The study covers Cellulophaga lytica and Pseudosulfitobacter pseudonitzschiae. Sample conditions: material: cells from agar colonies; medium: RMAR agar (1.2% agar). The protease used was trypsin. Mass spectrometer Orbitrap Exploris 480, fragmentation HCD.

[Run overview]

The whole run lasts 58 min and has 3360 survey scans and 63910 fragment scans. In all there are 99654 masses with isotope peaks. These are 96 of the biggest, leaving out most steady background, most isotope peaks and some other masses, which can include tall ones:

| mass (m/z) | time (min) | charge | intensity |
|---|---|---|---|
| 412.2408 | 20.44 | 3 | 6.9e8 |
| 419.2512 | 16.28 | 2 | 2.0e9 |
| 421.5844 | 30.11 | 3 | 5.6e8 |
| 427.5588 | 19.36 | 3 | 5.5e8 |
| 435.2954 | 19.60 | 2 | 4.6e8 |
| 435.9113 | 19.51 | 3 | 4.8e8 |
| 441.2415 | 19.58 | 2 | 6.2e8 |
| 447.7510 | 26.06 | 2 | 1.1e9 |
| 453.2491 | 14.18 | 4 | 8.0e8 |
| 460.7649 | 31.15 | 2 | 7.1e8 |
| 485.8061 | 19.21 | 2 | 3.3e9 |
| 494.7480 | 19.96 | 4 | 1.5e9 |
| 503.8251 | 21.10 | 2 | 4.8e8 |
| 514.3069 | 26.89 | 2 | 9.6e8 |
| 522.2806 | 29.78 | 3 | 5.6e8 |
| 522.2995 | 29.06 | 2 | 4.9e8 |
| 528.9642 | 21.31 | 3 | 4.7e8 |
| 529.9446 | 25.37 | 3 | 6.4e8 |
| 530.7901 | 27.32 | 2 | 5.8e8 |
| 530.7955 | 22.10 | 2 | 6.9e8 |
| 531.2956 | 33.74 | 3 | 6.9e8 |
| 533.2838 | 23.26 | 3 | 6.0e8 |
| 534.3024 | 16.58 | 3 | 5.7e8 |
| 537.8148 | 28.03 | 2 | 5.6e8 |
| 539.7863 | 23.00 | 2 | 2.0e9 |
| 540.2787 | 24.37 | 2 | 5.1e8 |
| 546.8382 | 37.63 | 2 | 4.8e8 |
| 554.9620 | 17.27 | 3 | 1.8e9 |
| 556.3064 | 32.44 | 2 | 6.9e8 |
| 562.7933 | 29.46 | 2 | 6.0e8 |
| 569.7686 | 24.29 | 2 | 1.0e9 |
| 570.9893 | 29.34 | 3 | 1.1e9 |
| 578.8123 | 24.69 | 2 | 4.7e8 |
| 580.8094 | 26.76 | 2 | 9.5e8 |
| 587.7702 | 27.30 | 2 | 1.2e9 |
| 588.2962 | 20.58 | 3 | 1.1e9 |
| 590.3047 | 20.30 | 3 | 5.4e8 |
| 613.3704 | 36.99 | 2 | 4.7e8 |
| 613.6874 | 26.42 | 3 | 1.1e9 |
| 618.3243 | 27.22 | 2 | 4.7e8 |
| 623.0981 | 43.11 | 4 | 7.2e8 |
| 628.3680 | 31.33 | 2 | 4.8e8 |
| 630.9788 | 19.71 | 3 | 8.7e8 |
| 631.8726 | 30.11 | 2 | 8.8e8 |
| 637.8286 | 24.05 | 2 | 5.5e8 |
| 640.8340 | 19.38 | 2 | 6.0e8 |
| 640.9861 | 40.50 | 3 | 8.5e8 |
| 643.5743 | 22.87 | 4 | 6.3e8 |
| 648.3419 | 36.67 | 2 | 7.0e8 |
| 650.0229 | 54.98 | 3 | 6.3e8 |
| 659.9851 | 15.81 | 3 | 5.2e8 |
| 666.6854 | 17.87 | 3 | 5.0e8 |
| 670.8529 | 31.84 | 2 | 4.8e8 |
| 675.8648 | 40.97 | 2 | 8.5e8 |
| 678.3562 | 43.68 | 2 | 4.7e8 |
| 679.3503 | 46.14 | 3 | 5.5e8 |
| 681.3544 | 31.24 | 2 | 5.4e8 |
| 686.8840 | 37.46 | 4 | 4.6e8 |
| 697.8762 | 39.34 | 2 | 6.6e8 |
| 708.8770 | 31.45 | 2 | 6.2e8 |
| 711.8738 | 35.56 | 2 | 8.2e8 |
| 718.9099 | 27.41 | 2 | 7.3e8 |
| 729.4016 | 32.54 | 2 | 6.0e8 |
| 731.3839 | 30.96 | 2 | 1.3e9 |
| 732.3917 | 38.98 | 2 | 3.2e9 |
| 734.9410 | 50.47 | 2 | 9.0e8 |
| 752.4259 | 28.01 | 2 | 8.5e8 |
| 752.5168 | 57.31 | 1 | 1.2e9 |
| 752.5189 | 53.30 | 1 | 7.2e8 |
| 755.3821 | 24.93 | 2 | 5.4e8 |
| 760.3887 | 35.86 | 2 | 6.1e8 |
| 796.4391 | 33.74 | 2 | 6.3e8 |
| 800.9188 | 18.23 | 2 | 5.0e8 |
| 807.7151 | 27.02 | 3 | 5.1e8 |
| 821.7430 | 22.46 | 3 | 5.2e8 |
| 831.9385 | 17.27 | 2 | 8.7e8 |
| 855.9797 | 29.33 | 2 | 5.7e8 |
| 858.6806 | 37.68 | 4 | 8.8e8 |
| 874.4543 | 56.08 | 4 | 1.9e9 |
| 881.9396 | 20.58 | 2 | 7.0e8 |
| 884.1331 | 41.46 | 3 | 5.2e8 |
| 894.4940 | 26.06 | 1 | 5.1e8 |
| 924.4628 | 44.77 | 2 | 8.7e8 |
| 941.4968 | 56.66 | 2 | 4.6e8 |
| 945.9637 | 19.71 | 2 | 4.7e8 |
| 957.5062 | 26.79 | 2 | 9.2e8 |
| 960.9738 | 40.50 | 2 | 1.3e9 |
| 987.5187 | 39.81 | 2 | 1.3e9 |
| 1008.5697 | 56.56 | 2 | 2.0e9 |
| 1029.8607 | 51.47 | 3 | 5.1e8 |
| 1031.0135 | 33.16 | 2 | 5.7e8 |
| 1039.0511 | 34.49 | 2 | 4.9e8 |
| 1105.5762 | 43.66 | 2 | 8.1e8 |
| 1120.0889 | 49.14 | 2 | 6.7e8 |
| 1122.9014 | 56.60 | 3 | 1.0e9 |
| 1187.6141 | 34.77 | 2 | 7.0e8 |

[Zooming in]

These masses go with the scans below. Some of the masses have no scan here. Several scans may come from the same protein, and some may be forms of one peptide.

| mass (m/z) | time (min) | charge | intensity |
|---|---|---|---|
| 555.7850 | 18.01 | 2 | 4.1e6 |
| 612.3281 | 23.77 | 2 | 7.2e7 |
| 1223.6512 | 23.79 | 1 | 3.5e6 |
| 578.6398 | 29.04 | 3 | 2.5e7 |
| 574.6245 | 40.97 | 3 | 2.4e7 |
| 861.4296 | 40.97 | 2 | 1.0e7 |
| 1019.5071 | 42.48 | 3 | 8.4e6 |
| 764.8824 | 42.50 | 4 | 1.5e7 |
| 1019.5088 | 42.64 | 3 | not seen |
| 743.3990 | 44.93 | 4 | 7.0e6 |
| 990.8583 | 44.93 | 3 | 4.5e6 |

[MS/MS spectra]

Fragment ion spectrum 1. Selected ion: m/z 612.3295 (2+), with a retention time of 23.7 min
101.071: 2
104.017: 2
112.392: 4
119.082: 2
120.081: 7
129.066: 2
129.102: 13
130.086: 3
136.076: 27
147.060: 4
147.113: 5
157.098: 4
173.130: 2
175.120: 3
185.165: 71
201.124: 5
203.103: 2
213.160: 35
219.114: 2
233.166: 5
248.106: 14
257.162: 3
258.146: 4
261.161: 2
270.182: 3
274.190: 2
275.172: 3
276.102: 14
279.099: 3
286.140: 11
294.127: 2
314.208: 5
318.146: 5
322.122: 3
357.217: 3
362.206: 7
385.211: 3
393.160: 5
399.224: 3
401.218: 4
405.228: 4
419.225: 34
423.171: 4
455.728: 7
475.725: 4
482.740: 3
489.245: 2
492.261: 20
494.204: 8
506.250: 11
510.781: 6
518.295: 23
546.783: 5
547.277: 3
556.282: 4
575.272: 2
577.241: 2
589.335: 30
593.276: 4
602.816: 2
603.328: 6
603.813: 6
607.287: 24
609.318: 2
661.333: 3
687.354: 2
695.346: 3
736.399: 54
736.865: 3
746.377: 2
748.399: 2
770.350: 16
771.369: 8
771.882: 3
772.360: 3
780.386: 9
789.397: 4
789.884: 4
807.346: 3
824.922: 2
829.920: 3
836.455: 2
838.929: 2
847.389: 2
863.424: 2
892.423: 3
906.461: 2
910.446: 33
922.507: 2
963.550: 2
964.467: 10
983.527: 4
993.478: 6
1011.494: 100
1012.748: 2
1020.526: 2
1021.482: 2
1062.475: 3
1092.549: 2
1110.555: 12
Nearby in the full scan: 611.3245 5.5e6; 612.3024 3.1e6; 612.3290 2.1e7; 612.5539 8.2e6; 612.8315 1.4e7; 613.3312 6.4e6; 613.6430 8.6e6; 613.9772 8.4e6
Candidate: IVTC[+71.0371]FAVGSQK (90%)
Protein: Acetyl-CoA hydrolase/transferase (Celly_2056, F0REA3)
Assignments: {"101.071": "immonium Q", "120.081": "immonium F", "129.102": "y1-H2O", "130.086": "y1-NH3", "147.113": "y1", "157.098": "int VG", "173.130": "int VT-CO", "185.165": "a2", "201.124": "int VT", "213.160": "b2", "219.114": "int FA", "248.106": "int TC[+71.0371]-CO", "257.162": "y2-H2O", "258.146": "y2-NH3", "275.172": "y2", "276.102": "int TC[+71.0371]", "294.127": "int C[+71.0371]F-CO", "314.208": "b3", "322.122": "int C[+71.0371]F", "362.206": "y3", "393.160": "int C[+71.0371]FA", "401.218": "y4-H2O", "419.225": "y4", "423.171": "int TC[+71.0371]F", "455.728": "y8²⁺", "506.250": "y9²⁺", "518.295": "y5", "546.783": "y10-H2O²⁺", "547.277": "y10-NH3²⁺", "589.335": "y6", "603.328": "precursor-H2O²⁺", "603.813": "precursor-NH3²⁺", "736.399": "y7", "910.446": "y8", "993.478": "y9-H2O", "1011.494": "y9", "1092.549": "y10-H2O", "1110.555": "y10"}

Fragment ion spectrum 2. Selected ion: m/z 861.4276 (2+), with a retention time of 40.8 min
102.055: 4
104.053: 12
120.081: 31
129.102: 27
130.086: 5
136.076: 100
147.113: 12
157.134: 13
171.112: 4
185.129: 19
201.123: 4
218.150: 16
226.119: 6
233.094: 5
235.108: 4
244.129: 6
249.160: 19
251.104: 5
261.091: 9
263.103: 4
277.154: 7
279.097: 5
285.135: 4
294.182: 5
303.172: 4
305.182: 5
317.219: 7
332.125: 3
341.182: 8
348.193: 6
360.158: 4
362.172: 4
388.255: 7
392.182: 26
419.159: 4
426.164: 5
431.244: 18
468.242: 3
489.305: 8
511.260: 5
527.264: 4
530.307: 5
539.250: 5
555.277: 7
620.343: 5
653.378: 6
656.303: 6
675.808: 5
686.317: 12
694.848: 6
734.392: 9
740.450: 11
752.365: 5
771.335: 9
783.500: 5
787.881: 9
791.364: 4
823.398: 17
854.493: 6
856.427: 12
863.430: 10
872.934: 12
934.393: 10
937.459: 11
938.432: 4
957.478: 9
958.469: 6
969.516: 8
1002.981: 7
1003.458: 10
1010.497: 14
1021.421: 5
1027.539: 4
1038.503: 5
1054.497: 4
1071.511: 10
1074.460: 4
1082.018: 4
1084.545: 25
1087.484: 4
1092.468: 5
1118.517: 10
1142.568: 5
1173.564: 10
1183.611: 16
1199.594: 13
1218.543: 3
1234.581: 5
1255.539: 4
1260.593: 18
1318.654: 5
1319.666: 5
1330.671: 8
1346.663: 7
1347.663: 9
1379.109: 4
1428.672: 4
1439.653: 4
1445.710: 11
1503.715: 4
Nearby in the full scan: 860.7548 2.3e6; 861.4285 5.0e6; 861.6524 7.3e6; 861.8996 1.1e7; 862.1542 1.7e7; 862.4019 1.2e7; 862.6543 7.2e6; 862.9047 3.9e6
Candidate: LYDFVDDNPLVHFK (90%)
Protein: Acetyl-CoA hydrolase/transferase (Celly_2056, F0REA3)
Assignments: {"120.081": "immonium F", "129.102": "y1-H2O", "130.086": "y1-NH3", "136.076": "immonium Y", "147.113": "y1", "249.160": "a2", "277.154": "b2", "294.182": "y2", "362.172": "int DFV", "392.182": "b3", "426.164": "int YDF", "431.244": "y3", "530.307": "y4", "539.250": "b4", "740.450": "y6", "854.493": "y7", "969.516": "y8", "1084.545": "y9", "1183.611": "y10", "1330.671": "y11", "1428.672": "b12", "1445.710": "y12"}
Probable co-eluting peptide: IAYPDKWEDYSAMEVAADKSYFENMTAVAK/4 at m/z 861.65, with b2 185.129, y2 218.150, y3 317.219, b3 348.193, y4 388.255, y5 489.305, y6 620.343, y7 734.392, y8 863.430, y9 1010.497, b9 1118.517, y10 1173.564, y11 1260.593, b12 1439.653, y13 1503.715

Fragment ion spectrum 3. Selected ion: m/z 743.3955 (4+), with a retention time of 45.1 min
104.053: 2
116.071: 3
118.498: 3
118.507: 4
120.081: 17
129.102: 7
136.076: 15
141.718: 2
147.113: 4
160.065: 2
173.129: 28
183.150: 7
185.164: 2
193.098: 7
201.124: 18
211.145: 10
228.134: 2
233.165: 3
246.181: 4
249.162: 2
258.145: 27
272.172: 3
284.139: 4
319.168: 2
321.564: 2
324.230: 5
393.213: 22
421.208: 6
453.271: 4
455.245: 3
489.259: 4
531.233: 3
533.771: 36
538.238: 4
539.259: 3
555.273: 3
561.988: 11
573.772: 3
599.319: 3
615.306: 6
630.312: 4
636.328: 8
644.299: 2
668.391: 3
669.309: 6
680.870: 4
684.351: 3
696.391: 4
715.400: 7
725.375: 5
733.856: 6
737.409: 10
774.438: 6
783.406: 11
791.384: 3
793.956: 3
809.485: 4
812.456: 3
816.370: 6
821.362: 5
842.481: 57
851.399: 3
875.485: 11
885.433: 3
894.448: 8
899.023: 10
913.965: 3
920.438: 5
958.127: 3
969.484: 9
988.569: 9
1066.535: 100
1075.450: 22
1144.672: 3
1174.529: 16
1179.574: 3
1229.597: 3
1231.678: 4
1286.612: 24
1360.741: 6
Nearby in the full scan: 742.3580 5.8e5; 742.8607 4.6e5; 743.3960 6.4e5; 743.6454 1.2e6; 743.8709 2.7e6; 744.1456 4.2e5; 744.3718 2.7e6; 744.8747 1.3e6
Candidate: GIHTEMFSDGVLPLIESGVITGEDKVVK (99%)
Protein: Acetyl-CoA hydrolase/transferase (Celly_2056, F0REA3)
Assignments: {"104.053": "immonium M", "120.081": "immonium F", "129.102": "y1-H2O", "147.113": "y1", "173.129": "y3²⁺", "246.181": "y2", "324.230": "int LPL", "453.271": "int PLIE", "538.238": "b10²⁺", "561.988": "y16³⁺", "644.299": "b12²⁺", "669.309": "b6", "680.870": "y13²⁺", "737.409": "y14²⁺", "774.438": "y7", "793.956": "y15²⁺", "816.370": "b7", "842.481": "y16²⁺", "875.485": "y8", "899.023": "y17²⁺", "913.965": "b17²⁺", "988.569": "y9", "1075.450": "b10", "1144.672": "y11", "1174.529": "b11", "1231.678": "y12", "1360.741": "y13"}

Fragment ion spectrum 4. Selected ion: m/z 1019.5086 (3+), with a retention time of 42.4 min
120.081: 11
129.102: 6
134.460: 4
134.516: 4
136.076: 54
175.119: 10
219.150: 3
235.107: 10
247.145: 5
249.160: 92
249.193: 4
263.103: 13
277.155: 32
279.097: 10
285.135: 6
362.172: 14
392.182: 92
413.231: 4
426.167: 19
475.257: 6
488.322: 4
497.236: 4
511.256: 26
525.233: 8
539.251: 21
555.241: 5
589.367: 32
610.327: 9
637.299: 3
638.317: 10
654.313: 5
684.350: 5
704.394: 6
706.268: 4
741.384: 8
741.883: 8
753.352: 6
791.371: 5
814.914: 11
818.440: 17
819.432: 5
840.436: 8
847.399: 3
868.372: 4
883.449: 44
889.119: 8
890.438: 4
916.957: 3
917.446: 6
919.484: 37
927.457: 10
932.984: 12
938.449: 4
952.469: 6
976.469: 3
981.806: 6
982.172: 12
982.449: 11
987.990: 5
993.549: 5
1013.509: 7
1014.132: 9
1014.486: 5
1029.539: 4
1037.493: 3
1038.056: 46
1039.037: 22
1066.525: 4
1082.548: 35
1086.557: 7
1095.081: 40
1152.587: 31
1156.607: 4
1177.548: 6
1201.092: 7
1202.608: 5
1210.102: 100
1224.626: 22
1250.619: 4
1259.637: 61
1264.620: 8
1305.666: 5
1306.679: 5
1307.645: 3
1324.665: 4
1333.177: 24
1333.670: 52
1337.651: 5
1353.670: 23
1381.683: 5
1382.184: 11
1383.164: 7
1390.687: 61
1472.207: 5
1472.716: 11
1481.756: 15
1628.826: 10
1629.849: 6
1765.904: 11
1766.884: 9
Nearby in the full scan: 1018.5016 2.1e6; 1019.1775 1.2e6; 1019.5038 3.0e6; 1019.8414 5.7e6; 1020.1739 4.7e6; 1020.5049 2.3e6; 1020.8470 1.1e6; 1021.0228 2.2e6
Relative to scan 2, the neutral mass is about 1334.66 Da heavier. Shared peaks include scan 2's b2, b3 and b4. Shifted by that mass: scan 2's y1 to 1481.756 (y13 here), y2 to 1628.826 (y14 here), y3 to 1765.904 (y15 here).
Candidate: LYDFVDDNPLVHFKEAAYTNDTSIIR (99%)
Protein: Acetyl-CoA hydrolase/transferase (Celly_2056, F0REA3)
Assignments: {"120.081": "immonium F", "136.076": "immonium Y", "175.119": "y1", "219.150": "int FV-CO", "235.107": "int AY", "247.145": "int FV", "249.160": "a2", "263.103": "int DF", "277.155": "b2", "279.097": "int YD", "285.135": "int HF", "362.172": "int DFV", "392.182": "b3", "413.231": "int HFK", "426.167": "int YDF", "488.322": "y4", "511.256": "a4", "525.233": "int YDFV", "539.251": "b4", "589.367": "y5", "610.327": "a5", "638.317": "b5", "704.394": "y6", "741.384": "y13²⁺", "741.883": "y13²⁺+i", "753.352": "b6", "814.914": "y14²⁺", "818.440": "y7", "868.372": "b7", "883.449": "y15²⁺", "889.119": "y23³⁺", "916.957": "b15²⁺", "919.484": "y8", "927.457": "y24³⁺", "932.984": "y16²⁺", "952.469": "b16²⁺", "981.806": "y25³⁺", "987.990": "b17²⁺", "1013.509": "precursor-H2O³⁺", "1029.539": "y18-NH3²⁺", "1038.056": "y18²⁺", "1082.548": "y9", "1086.557": "y19-NH3²⁺", "1095.081": "y19²⁺", "1152.587": "y20²⁺", "1201.092": "y21-H2O²⁺", "1210.102": "y21²⁺", "1224.626": "y11", "1250.619": "y22-H2O²⁺", "1259.637": "y22²⁺", "1324.665": "y23-NH3²⁺", "1333.177": "y23²⁺", "1333.670": "y23²⁺+i", "1353.670": "y12", "1381.683": "y24-H2O²⁺", "1382.184": "y24-NH3²⁺", "1390.687": "y24²⁺", "1472.207": "y25²⁺", "1472.716": "y25²⁺+i", "1481.756": "y13", "1628.826": "y14", "1765.904": "y15"}

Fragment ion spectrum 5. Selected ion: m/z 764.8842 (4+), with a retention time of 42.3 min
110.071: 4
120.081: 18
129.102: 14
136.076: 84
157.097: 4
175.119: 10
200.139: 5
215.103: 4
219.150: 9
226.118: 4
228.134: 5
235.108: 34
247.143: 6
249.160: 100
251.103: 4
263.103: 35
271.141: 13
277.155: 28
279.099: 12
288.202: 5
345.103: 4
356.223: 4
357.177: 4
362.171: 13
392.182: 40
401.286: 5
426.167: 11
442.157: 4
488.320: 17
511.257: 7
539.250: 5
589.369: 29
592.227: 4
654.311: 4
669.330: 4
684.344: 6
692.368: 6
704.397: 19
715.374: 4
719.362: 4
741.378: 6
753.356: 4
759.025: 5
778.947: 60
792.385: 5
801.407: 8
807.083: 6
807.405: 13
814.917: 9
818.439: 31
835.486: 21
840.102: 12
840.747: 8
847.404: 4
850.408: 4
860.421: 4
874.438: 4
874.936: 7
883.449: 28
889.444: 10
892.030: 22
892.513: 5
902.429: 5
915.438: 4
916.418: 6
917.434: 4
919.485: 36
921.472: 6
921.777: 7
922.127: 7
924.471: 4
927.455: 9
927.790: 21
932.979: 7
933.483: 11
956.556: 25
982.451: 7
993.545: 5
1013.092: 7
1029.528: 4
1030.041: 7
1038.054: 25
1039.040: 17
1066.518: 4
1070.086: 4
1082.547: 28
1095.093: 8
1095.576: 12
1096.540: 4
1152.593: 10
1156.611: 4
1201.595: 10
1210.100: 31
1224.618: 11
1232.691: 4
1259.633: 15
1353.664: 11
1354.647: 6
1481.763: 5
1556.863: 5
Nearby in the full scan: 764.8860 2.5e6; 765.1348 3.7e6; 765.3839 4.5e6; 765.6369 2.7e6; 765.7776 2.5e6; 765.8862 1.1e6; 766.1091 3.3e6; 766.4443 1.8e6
The same neutral mass as scan 4, at another charge and at about the same time. Recurring here: that scan's y14²⁺, y15²⁺, y16²⁺, y18²⁺, y20²⁺, y21²⁺, y22²⁺ and y24³⁺.
Candidate: LYDFVDDNPLVHFKEAAYTNDTSIIR (99%)
Protein: Acetyl-CoA hydrolase/transferase (Celly_2056, F0REA3)
Assignments: {"110.071": "immonium H", "120.081": "immonium F", "136.076": "immonium Y", "175.119": "y1", "215.103": "int VD", "219.150": "int FV-CO", "235.108": "int AY", "247.143": "int FV", "249.160": "a2", "251.103": "int YD-CO", "263.103": "int DF", "277.155": "b2", "279.099": "int YD", "288.202": "y2", "345.103": "int DDN", "362.171": "int DFV", "392.182": "b3", "401.286": "y3", "426.167": "int YDF", "442.157": "int DDNP", "488.320": "y4", "511.257": "a4", "539.250": "b4", "589.369": "y5", "692.368": "y18³⁺", "704.397": "y6", "741.378": "y13²⁺", "753.356": "b6", "801.407": "y7-NH3", "814.917": "y14²⁺", "818.439": "y7", "840.102": "y22³⁺", "874.438": "y15-H2O²⁺", "874.936": "y15-NH3²⁺", "883.449": "y15²⁺", "919.485": "y8", "924.471": "y16-NH3²⁺", "927.455": "y24³⁺", "927.790": "y24³⁺+i", "932.979": "y16²⁺", "933.483": "y16²⁺+i", "1029.528": "y18-NH3²⁺", "1038.054": "y18²⁺", "1082.547": "y9", "1152.593": "y20²⁺", "1201.595": "y21-NH3²⁺", "1210.100": "y21²⁺", "1224.618": "y11", "1259.633": "y22²⁺", "1353.664": "y12", "1481.763": "y13"}

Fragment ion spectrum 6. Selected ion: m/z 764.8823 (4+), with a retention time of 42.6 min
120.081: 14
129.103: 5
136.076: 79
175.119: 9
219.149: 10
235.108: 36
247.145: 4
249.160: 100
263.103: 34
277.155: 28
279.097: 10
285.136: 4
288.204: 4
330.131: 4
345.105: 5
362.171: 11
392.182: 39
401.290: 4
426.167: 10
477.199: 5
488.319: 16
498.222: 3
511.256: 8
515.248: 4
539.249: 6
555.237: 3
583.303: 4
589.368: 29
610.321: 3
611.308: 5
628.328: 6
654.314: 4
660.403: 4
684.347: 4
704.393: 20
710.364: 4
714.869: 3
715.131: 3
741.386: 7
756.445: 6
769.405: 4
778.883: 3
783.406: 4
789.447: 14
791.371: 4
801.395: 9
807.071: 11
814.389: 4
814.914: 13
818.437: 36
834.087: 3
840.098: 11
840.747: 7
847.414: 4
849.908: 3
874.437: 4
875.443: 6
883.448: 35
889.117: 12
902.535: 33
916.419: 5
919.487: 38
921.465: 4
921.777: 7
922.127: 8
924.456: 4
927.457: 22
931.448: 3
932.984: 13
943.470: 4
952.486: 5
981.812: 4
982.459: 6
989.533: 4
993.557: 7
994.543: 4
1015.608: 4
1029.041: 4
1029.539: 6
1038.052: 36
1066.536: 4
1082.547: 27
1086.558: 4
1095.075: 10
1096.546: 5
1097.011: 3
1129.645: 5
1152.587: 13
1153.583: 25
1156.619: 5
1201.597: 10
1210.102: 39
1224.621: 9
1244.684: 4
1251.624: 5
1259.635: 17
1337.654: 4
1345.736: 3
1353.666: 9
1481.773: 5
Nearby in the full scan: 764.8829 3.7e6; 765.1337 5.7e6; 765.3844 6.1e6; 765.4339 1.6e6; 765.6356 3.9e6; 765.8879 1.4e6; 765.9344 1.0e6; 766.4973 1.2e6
Same neutral mass as scan 4, in a different charge state and at about the same time. Shared peaks include scan 4's y18²⁺, y19²⁺, y20²⁺, y21²⁺, y22²⁺, y23³⁺, y24³⁺ and y25³⁺.
Candidate: LYDFVDDNPLVHFKEAAYTNDTSIIR (99%)
Protein: Acetyl-CoA hydrolase/transferase (Celly_2056, F0REA3)
Assignments: {"120.081": "immonium F", "136.076": "immonium Y", "175.119": "y1", "219.149": "int FV-CO", "235.108": "int AY", "247.145": "int FV", "249.160": "a2", "263.103": "int DF", "277.155": "b2", "279.097": "int YD", "285.136": "int HF", "288.204": "y2", "330.131": "int VDD", "345.105": "int DDN", "362.171": "int DFV", "392.182": "b3", "401.290": "y3", "426.167": "int YDF", "477.199": "int DFVD", "488.319": "y4", "511.256": "a4", "539.249": "b4", "589.368": "y5", "704.393": "y6", "741.386": "y13²⁺", "807.071": "y21³⁺", "814.914": "y14²⁺", "818.437": "y7", "840.098": "y22³⁺", "874.437": "y15-H2O²⁺", "883.448": "y15²⁺", "889.117": "y23³⁺", "919.487": "y8", "927.457": "y24³⁺", "932.984": "y16²⁺", "943.470": "b16-H2O²⁺", "981.812": "y25³⁺", "989.533": "y17²⁺", "1029.041": "y18-H2O²⁺", "1029.539": "y18-NH3²⁺", "1038.052": "y18²⁺", "1082.547": "y9", "1086.558": "y19-NH3²⁺", "1095.075": "y19²⁺", "1152.587": "y20²⁺", "1153.583": "y10", "1201.597": "y21-NH3²⁺", "1210.102": "y21²⁺", "1224.621": "y11", "1259.635": "y22²⁺", "1353.666": "y12", "1481.773": "y13"}

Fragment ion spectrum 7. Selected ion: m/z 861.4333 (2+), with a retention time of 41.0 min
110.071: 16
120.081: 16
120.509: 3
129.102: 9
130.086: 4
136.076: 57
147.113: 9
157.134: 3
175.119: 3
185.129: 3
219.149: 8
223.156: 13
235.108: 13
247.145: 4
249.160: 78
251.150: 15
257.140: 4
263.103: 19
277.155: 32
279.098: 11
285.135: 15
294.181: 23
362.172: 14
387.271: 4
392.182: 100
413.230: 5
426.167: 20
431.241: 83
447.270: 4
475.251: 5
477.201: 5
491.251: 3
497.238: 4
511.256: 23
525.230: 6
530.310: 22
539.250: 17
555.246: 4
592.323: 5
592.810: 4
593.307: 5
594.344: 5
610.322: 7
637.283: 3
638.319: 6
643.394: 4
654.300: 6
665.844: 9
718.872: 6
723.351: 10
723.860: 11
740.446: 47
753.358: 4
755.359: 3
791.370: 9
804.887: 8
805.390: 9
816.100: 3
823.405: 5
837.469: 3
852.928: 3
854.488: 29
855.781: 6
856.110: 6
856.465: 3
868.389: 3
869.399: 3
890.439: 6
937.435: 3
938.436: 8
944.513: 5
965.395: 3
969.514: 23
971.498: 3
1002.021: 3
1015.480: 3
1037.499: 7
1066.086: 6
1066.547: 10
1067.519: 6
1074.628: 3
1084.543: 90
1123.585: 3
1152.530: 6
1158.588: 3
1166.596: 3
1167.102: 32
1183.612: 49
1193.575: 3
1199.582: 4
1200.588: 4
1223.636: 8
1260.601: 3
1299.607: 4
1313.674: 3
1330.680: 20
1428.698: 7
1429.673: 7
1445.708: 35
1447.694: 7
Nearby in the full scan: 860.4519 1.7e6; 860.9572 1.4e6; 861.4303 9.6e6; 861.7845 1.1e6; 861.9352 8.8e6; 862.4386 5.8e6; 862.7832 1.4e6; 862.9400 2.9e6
Same precursor as scan 2 and at about the same time. Shared peaks include that scan's y4, y6, y7, y8, y9, y10, y11 and y12.
Candidate: LYDFVDDNPLVHFK (99%)
Protein: Acetyl-CoA hydrolase/transferase (Celly_2056, F0REA3)
Assignments: {"110.071": "immonium H", "120.081": "immonium F", "129.102": "y1-H2O", "130.086": "y1-NH3", "136.076": "immonium Y", "147.113": "y1", "219.149": "int FV-CO", "235.108": "int DF-CO", "247.145": "int FV", "249.160": "a2", "257.140": "int HF-CO", "263.103": "int DF", "277.155": "b2", "279.098": "int YD", "285.135": "int HF", "294.181": "y2", "362.172": "int DFV", "392.182": "b3", "413.230": "y3-H2O", "426.167": "int YDF", "431.241": "y3", "447.270": "int PLVH", "477.201": "int DFVD", "511.256": "a4", "530.310": "y4", "539.250": "b4", "594.344": "int PLVHF", "610.322": "a5", "638.319": "b5", "643.394": "y5", "665.844": "y11²⁺", "723.351": "y12²⁺", "740.446": "y6", "804.887": "y13²⁺", "805.390": "y13²⁺+i", "837.469": "y7-NH3", "854.488": "y7", "965.395": "b8-NH3", "969.514": "y8", "1067.519": "y9-NH3", "1084.543": "y9", "1183.612": "y10", "1330.680": "y11", "1445.708": "y12"}

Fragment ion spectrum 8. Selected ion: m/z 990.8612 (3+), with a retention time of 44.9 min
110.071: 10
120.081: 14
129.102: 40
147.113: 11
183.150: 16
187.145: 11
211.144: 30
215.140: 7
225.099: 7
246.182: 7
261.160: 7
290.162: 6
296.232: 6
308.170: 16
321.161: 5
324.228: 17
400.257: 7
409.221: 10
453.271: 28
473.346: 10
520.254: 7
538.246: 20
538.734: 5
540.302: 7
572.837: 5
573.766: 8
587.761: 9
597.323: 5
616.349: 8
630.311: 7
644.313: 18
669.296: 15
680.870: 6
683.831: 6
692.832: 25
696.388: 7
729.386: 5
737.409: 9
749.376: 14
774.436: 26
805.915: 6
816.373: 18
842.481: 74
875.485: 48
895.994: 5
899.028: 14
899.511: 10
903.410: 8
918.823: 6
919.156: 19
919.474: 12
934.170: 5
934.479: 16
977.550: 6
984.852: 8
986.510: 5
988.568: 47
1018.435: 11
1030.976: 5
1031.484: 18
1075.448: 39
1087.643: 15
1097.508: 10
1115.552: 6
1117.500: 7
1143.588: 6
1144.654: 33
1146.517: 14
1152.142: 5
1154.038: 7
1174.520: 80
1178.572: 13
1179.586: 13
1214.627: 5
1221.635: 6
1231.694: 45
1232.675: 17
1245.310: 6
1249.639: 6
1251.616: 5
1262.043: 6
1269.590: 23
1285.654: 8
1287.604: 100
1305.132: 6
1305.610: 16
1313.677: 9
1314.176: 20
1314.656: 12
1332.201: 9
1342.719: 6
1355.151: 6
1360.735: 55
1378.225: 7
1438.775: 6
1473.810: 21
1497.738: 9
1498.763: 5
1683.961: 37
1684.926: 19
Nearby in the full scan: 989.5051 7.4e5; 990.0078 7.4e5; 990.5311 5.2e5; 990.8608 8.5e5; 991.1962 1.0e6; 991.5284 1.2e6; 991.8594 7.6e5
The same neutral mass as scan 3, in a different charge state and at about the same time. The peaks in common include that scan's y9, y11, y12, y13, y13²⁺, y14²⁺, y16²⁺ and y17²⁺.
Candidate: GIHTEMFSDGVLPLIESGVITGEDKVVK (99%)
Protein: Acetyl-CoA hydrolase/transferase (Celly_2056, F0REA3)
Assignments: {"110.071": "immonium H", "120.081": "immonium F", "129.102": "y1-H2O", "147.113": "y1", "183.150": "int LP-CO", "187.145": "int IT-CO", "211.144": "int LP", "215.140": "int IT", "246.182": "y2", "290.162": "b3-H2O", "308.170": "b3", "324.228": "int LPL", "409.221": "b4", "453.271": "int PLIE", "473.346": "y4", "520.254": "b5-H2O", "540.302": "int PLIES", "572.837": "y11²⁺", "587.761": "b11²⁺", "597.323": "int PLIESG", "616.349": "y12²⁺", "644.313": "b12²⁺", "669.296": "b6", "680.870": "y13²⁺", "683.831": "b13-H2O²⁺", "692.832": "b13²⁺", "737.409": "y14²⁺", "749.376": "b14²⁺", "774.436": "y7", "805.915": "b15²⁺", "816.373": "b7", "842.481": "y16²⁺", "875.485": "y8", "899.028": "y17²⁺", "903.410": "b8", "984.852": "precursor-H2O³⁺", "988.568": "y9", "1018.435": "b9", "1075.448": "b10", "1087.643": "y10", "1144.654": "y11", "1174.520": "b11", "1231.694": "y12", "1269.590": "b12-H2O", "1287.604": "b12", "1305.132": "b25-NH3²⁺", "1313.677": "b25²⁺", "1314.176": "b25²⁺+i", "1332.201": "y25²⁺", "1342.719": "y13-H2O", "1360.735": "y13", "1473.810": "y14", "1497.738": "b14", "1683.961": "y16"}

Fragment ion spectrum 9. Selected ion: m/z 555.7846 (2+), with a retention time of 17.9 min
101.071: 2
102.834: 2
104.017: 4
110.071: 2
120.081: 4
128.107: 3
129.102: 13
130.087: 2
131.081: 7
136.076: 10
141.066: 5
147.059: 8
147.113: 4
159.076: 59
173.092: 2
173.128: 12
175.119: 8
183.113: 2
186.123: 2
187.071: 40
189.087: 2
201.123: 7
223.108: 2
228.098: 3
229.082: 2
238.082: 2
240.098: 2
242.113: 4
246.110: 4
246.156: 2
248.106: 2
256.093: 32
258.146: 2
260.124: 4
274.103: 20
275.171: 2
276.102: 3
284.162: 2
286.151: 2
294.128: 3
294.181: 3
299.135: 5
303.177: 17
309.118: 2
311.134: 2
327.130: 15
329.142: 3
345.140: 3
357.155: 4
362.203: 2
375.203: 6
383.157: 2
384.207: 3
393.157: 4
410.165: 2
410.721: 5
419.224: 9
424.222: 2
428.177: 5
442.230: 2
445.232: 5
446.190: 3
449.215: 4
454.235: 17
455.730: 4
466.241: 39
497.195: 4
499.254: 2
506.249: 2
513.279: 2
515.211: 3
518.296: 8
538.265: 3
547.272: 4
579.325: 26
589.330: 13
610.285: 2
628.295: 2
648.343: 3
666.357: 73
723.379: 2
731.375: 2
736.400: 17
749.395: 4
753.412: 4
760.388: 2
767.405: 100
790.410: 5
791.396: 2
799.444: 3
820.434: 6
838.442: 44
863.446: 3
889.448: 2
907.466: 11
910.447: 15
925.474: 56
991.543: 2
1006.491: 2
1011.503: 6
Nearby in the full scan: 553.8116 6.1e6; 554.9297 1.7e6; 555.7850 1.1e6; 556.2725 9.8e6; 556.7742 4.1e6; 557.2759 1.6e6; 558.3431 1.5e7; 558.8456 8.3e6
Against scan 1, the neutral mass is about 113.09 Da lighter. The peaks in common include scan 1's y3, y4, y5, y6, y7, y8, y8²⁺ and y9²⁺. Moved by the same mass: that scan's b3 to 201.123 (b2 here).
Candidate: VTC[+71.0371]FAVGSQK (90%)
Protein: Acetyl-CoA hydrolase/transferase (Celly_2056, F0REA3)
Assignments: {"101.071": "immonium Q", "120.081": "immonium F", "129.102": "y1-H2O", "130.087": "y1-NH3", "147.113": "y1", "173.128": "a2", "183.113": "b2-H2O", "201.123": "b2", "258.146": "y2-NH3", "275.171": "y2", "357.155": "b3-H2O", "362.203": "y3", "419.224": "y4", "455.730": "y8²⁺", "506.249": "y9²⁺", "518.296": "y5", "547.272": "precursor-NH3²⁺", "589.330": "y6", "736.400": "y7", "910.447": "y8"}

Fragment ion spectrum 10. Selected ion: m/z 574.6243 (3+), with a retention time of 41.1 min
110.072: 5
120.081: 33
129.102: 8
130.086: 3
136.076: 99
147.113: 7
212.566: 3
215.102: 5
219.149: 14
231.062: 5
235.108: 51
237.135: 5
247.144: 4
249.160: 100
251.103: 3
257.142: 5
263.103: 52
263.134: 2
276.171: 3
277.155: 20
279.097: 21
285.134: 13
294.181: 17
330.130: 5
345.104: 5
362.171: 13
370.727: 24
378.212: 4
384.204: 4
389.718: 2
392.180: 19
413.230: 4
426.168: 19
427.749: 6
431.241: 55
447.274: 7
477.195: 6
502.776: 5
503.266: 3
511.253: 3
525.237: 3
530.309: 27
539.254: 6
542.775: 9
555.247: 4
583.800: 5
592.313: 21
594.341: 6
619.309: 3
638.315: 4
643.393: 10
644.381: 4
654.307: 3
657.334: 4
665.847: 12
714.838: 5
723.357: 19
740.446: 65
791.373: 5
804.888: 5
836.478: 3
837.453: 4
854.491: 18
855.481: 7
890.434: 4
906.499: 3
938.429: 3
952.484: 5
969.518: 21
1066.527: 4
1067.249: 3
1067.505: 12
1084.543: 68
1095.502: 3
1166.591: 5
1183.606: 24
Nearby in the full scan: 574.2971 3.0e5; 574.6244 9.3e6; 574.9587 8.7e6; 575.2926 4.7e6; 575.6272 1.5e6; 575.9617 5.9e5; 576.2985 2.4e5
The same neutral mass as scan 7, at another charge and at about the same time. Shared peaks include scan 7's y6, y7, y8, y9, y10, y11²⁺, y12²⁺ and y13²⁺.
Candidate: LYDFVDDNPLVHFK (99%)
Protein: Acetyl-CoA hydrolase/transferase (Celly_2056, F0REA3)
Assignments: {"110.072": "immonium H", "120.081": "immonium F", "129.102": "y1-H2O", "130.086": "y1-NH3", "136.076": "immonium Y", "147.113": "y1", "215.102": "int VD", "219.149": "int FV-CO", "231.062": "int DD", "235.108": "int DF-CO", "237.135": "int VH", "247.144": "int FV", "249.160": "a2", "251.103": "int YD-CO", "257.142": "y4-NH3²⁺", "263.103": "int DF", "276.171": "y2-H2O", "277.155": "b2", "279.097": "int YD", "285.134": "int HF", "294.181": "y2", "330.130": "int VDD", "345.104": "int DDN", "362.171": "int DFV", "370.727": "y6²⁺", "384.204": "int VHF", "392.180": "b3", "413.230": "y3-H2O", "426.168": "int YDF", "427.749": "y7²⁺", "431.241": "y3", "447.274": "int PLVH", "477.195": "int DFVD", "511.253": "a4", "525.237": "int YDFV", "530.309": "y4", "539.254": "b4", "542.775": "y9²⁺", "583.800": "y10-NH3²⁺", "592.313": "y10²⁺", "594.341": "int PLVHF", "638.315": "b5", "643.393": "y5", "657.334": "y11-NH3²⁺", "665.847": "y11²⁺", "714.838": "b12²⁺", "723.357": "y12²⁺", "740.446": "y6", "804.888": "y13²⁺", "837.453": "y7-NH3", "854.491": "y7", "952.484": "y8-NH3", "969.518": "y8", "1066.527": "y9-H2O", "1067.505": "y9-NH3", "1084.543": "y9", "1166.591": "y10-NH3", "1183.606": "y10"}

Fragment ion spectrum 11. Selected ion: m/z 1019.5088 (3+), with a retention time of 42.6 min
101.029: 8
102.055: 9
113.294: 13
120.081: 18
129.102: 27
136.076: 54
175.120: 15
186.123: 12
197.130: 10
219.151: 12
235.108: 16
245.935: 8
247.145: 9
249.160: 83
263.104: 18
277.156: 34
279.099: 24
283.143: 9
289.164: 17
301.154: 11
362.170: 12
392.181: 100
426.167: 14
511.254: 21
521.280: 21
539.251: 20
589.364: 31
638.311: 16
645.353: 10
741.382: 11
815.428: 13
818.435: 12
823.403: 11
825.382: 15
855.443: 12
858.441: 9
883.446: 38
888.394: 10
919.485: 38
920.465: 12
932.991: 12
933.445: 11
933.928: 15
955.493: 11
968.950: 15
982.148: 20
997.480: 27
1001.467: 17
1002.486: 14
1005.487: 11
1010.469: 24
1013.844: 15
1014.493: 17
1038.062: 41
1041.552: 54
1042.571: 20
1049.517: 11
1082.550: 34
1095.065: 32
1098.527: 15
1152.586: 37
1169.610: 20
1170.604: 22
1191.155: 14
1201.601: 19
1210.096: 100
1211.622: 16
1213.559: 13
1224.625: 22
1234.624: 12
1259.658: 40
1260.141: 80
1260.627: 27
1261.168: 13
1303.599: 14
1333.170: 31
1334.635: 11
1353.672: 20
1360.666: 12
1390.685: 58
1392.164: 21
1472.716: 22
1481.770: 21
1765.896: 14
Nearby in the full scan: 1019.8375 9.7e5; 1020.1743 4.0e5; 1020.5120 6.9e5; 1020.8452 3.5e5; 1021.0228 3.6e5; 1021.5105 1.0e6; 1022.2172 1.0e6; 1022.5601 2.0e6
Same precursor as scan 4 and at about the same time. Shared peaks include that scan's y15²⁺, y16²⁺, y18²⁺, y19²⁺, y20²⁺, y21²⁺, y23²⁺ and y24²⁺.
Candidate: LYDFVDDNPLVHFKEAAYTNDTSIIR (99%)
Protein: Acetyl-CoA hydrolase/transferase (Celly_2056, F0REA3)
Assignments: {"102.055": "immonium E", "120.081": "immonium F", "136.076": "immonium Y", "175.120": "y1", "219.151": "int FV-CO", "235.108": "int AY", "247.145": "int FV", "249.160": "a2", "263.104": "int DF", "277.156": "b2", "279.099": "int YD", "362.170": "int DFV", "392.181": "b3", "426.167": "int YDF", "511.254": "a4", "539.251": "b4", "589.364": "y5", "638.311": "b5", "741.382": "y13²⁺", "818.435": "y7", "883.446": "y15²⁺", "919.485": "y8", "932.991": "y16²⁺", "1013.844": "precursor-NH3³⁺", "1038.062": "y18²⁺", "1082.550": "y9", "1095.065": "y19²⁺", "1152.586": "y20²⁺", "1201.601": "y21-NH3²⁺", "1210.096": "y21²⁺", "1224.625": "y11", "1333.170": "y23²⁺", "1353.672": "y12", "1390.685": "y24²⁺", "1481.770": "y13", "1765.896": "y15"}

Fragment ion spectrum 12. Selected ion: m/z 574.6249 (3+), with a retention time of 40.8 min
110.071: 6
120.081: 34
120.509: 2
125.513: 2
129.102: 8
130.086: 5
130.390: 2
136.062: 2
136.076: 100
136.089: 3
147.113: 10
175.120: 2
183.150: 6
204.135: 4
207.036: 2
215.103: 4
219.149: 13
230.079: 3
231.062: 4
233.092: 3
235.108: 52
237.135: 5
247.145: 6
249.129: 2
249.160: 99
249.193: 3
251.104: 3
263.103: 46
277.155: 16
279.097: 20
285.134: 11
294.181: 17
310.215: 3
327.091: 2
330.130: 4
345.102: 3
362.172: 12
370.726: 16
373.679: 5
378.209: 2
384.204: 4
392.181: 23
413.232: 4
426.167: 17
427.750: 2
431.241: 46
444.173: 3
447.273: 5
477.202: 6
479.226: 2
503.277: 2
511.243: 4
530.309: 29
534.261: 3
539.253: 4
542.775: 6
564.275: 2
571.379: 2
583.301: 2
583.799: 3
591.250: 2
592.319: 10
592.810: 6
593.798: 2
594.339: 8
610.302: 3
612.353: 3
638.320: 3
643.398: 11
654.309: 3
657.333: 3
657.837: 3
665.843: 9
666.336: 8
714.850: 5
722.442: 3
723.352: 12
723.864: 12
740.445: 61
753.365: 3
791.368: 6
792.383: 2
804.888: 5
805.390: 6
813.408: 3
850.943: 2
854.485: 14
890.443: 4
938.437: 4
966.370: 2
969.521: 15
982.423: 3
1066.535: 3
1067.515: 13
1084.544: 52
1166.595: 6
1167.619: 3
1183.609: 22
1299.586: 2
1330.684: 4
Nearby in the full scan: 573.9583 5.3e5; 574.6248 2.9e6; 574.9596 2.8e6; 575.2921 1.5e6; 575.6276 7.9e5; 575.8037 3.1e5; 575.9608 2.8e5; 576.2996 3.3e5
Same neutral mass as scan 7, at another charge and at about the same time. Shared peaks include that scan's y7, y8, y9, y10, y11, y11²⁺, y12²⁺ and y13²⁺.
Candidate: LYDFVDDNPLVHFK (99%)
Protein: Acetyl-CoA hydrolase/transferase (Celly_2056, F0REA3)
Assignments: {"110.071": "immonium H", "120.081": "immonium F", "129.102": "y1-H2O", "130.086": "y1-NH3", "136.076": "immonium Y", "147.113": "y1", "215.103": "int VD", "219.149": "int FV-CO", "230.079": "int DN", "231.062": "int DD", "235.108": "int DF-CO", "237.135": "int VH", "247.145": "int FV", "249.160": "a2", "251.104": "int YD-CO", "263.103": "int DF", "277.155": "b2", "279.097": "int YD", "285.134": "int HF", "294.181": "y2", "310.215": "int PLV", "330.130": "int VDD", "345.102": "int DDN", "362.172": "int DFV", "370.726": "y6²⁺", "384.204": "int VHF", "392.181": "b3", "413.232": "y3-H2O", "426.167": "int YDF", "427.750": "y7²⁺", "431.241": "y3", "444.173": "int VDDN", "447.273": "int PLVH", "477.202": "int DFVD", "530.309": "y4", "534.261": "y9-NH3²⁺", "539.253": "b4", "542.775": "y9²⁺", "583.301": "y10-H2O²⁺", "583.799": "y10-NH3²⁺", "592.319": "y10²⁺", "594.339": "int PLVHF", "638.320": "b5", "643.398": "y5", "657.333": "y11-NH3²⁺", "657.837": "y11-NH3²⁺+i", "665.843": "y11²⁺", "714.850": "b12²⁺", "723.352": "y12²⁺", "740.445": "y6", "804.888": "y13²⁺", "805.390": "y13²⁺+i", "854.485": "y7", "969.521": "y8", "982.423": "b8", "1066.535": "y9-H2O", "1067.515": "y9-NH3", "1084.544": "y9", "1166.595": "y10-NH3", "1183.609": "y10", "1330.684": "y11"}

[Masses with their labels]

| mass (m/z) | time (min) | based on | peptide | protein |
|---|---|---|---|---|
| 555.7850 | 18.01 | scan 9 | VTC[+71.0371]FAVGSQK | Acetyl-CoA hydrolase/transferase (F0REA3) |
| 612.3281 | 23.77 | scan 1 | IVTC[+71.0371]FAVGSQK | Acetyl-CoA hydrolase/transferase (F0REA3) |
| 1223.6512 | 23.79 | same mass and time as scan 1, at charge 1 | IVTC[+71.0371]FAVGSQK | Acetyl-CoA hydrolase/transferase (F0REA3) |
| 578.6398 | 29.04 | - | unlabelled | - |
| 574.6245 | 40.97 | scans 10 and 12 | LYDFVDDNPLVHFK | Acetyl-CoA hydrolase/transferase (F0REA3) |
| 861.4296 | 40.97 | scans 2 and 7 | LYDFVDDNPLVHFK | Acetyl-CoA hydrolase/transferase (F0REA3) |
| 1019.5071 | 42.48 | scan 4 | LYDFVDDNPLVHFKEAAYTNDTSIIR | Acetyl-CoA hydrolase/transferase (F0REA3) |
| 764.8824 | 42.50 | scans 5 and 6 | LYDFVDDNPLVHFKEAAYTNDTSIIR | Acetyl-CoA hydrolase/transferase (F0REA3) |
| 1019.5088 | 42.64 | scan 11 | LYDFVDDNPLVHFKEAAYTNDTSIIR | Acetyl-CoA hydrolase/transferase (F0REA3) |
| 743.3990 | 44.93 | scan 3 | GIHTEMFSDGVLPLIESGVITGEDKVVK | Acetyl-CoA hydrolase/transferase (F0REA3) |
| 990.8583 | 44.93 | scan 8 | GIHTEMFSDGVLPLIESGVITGEDKVVK | Acetyl-CoA hydrolase/transferase (F0REA3) |

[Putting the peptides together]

- Scans 1, 2, 3, 4, 5, 6, 7, 8, 9, 10, 11 and 12: 5 peptides of Acetyl-CoA hydrolase/transferase (Celly_2056, F0REA3). These scans cover residues 226-253 and 257-293 of its 422 residues.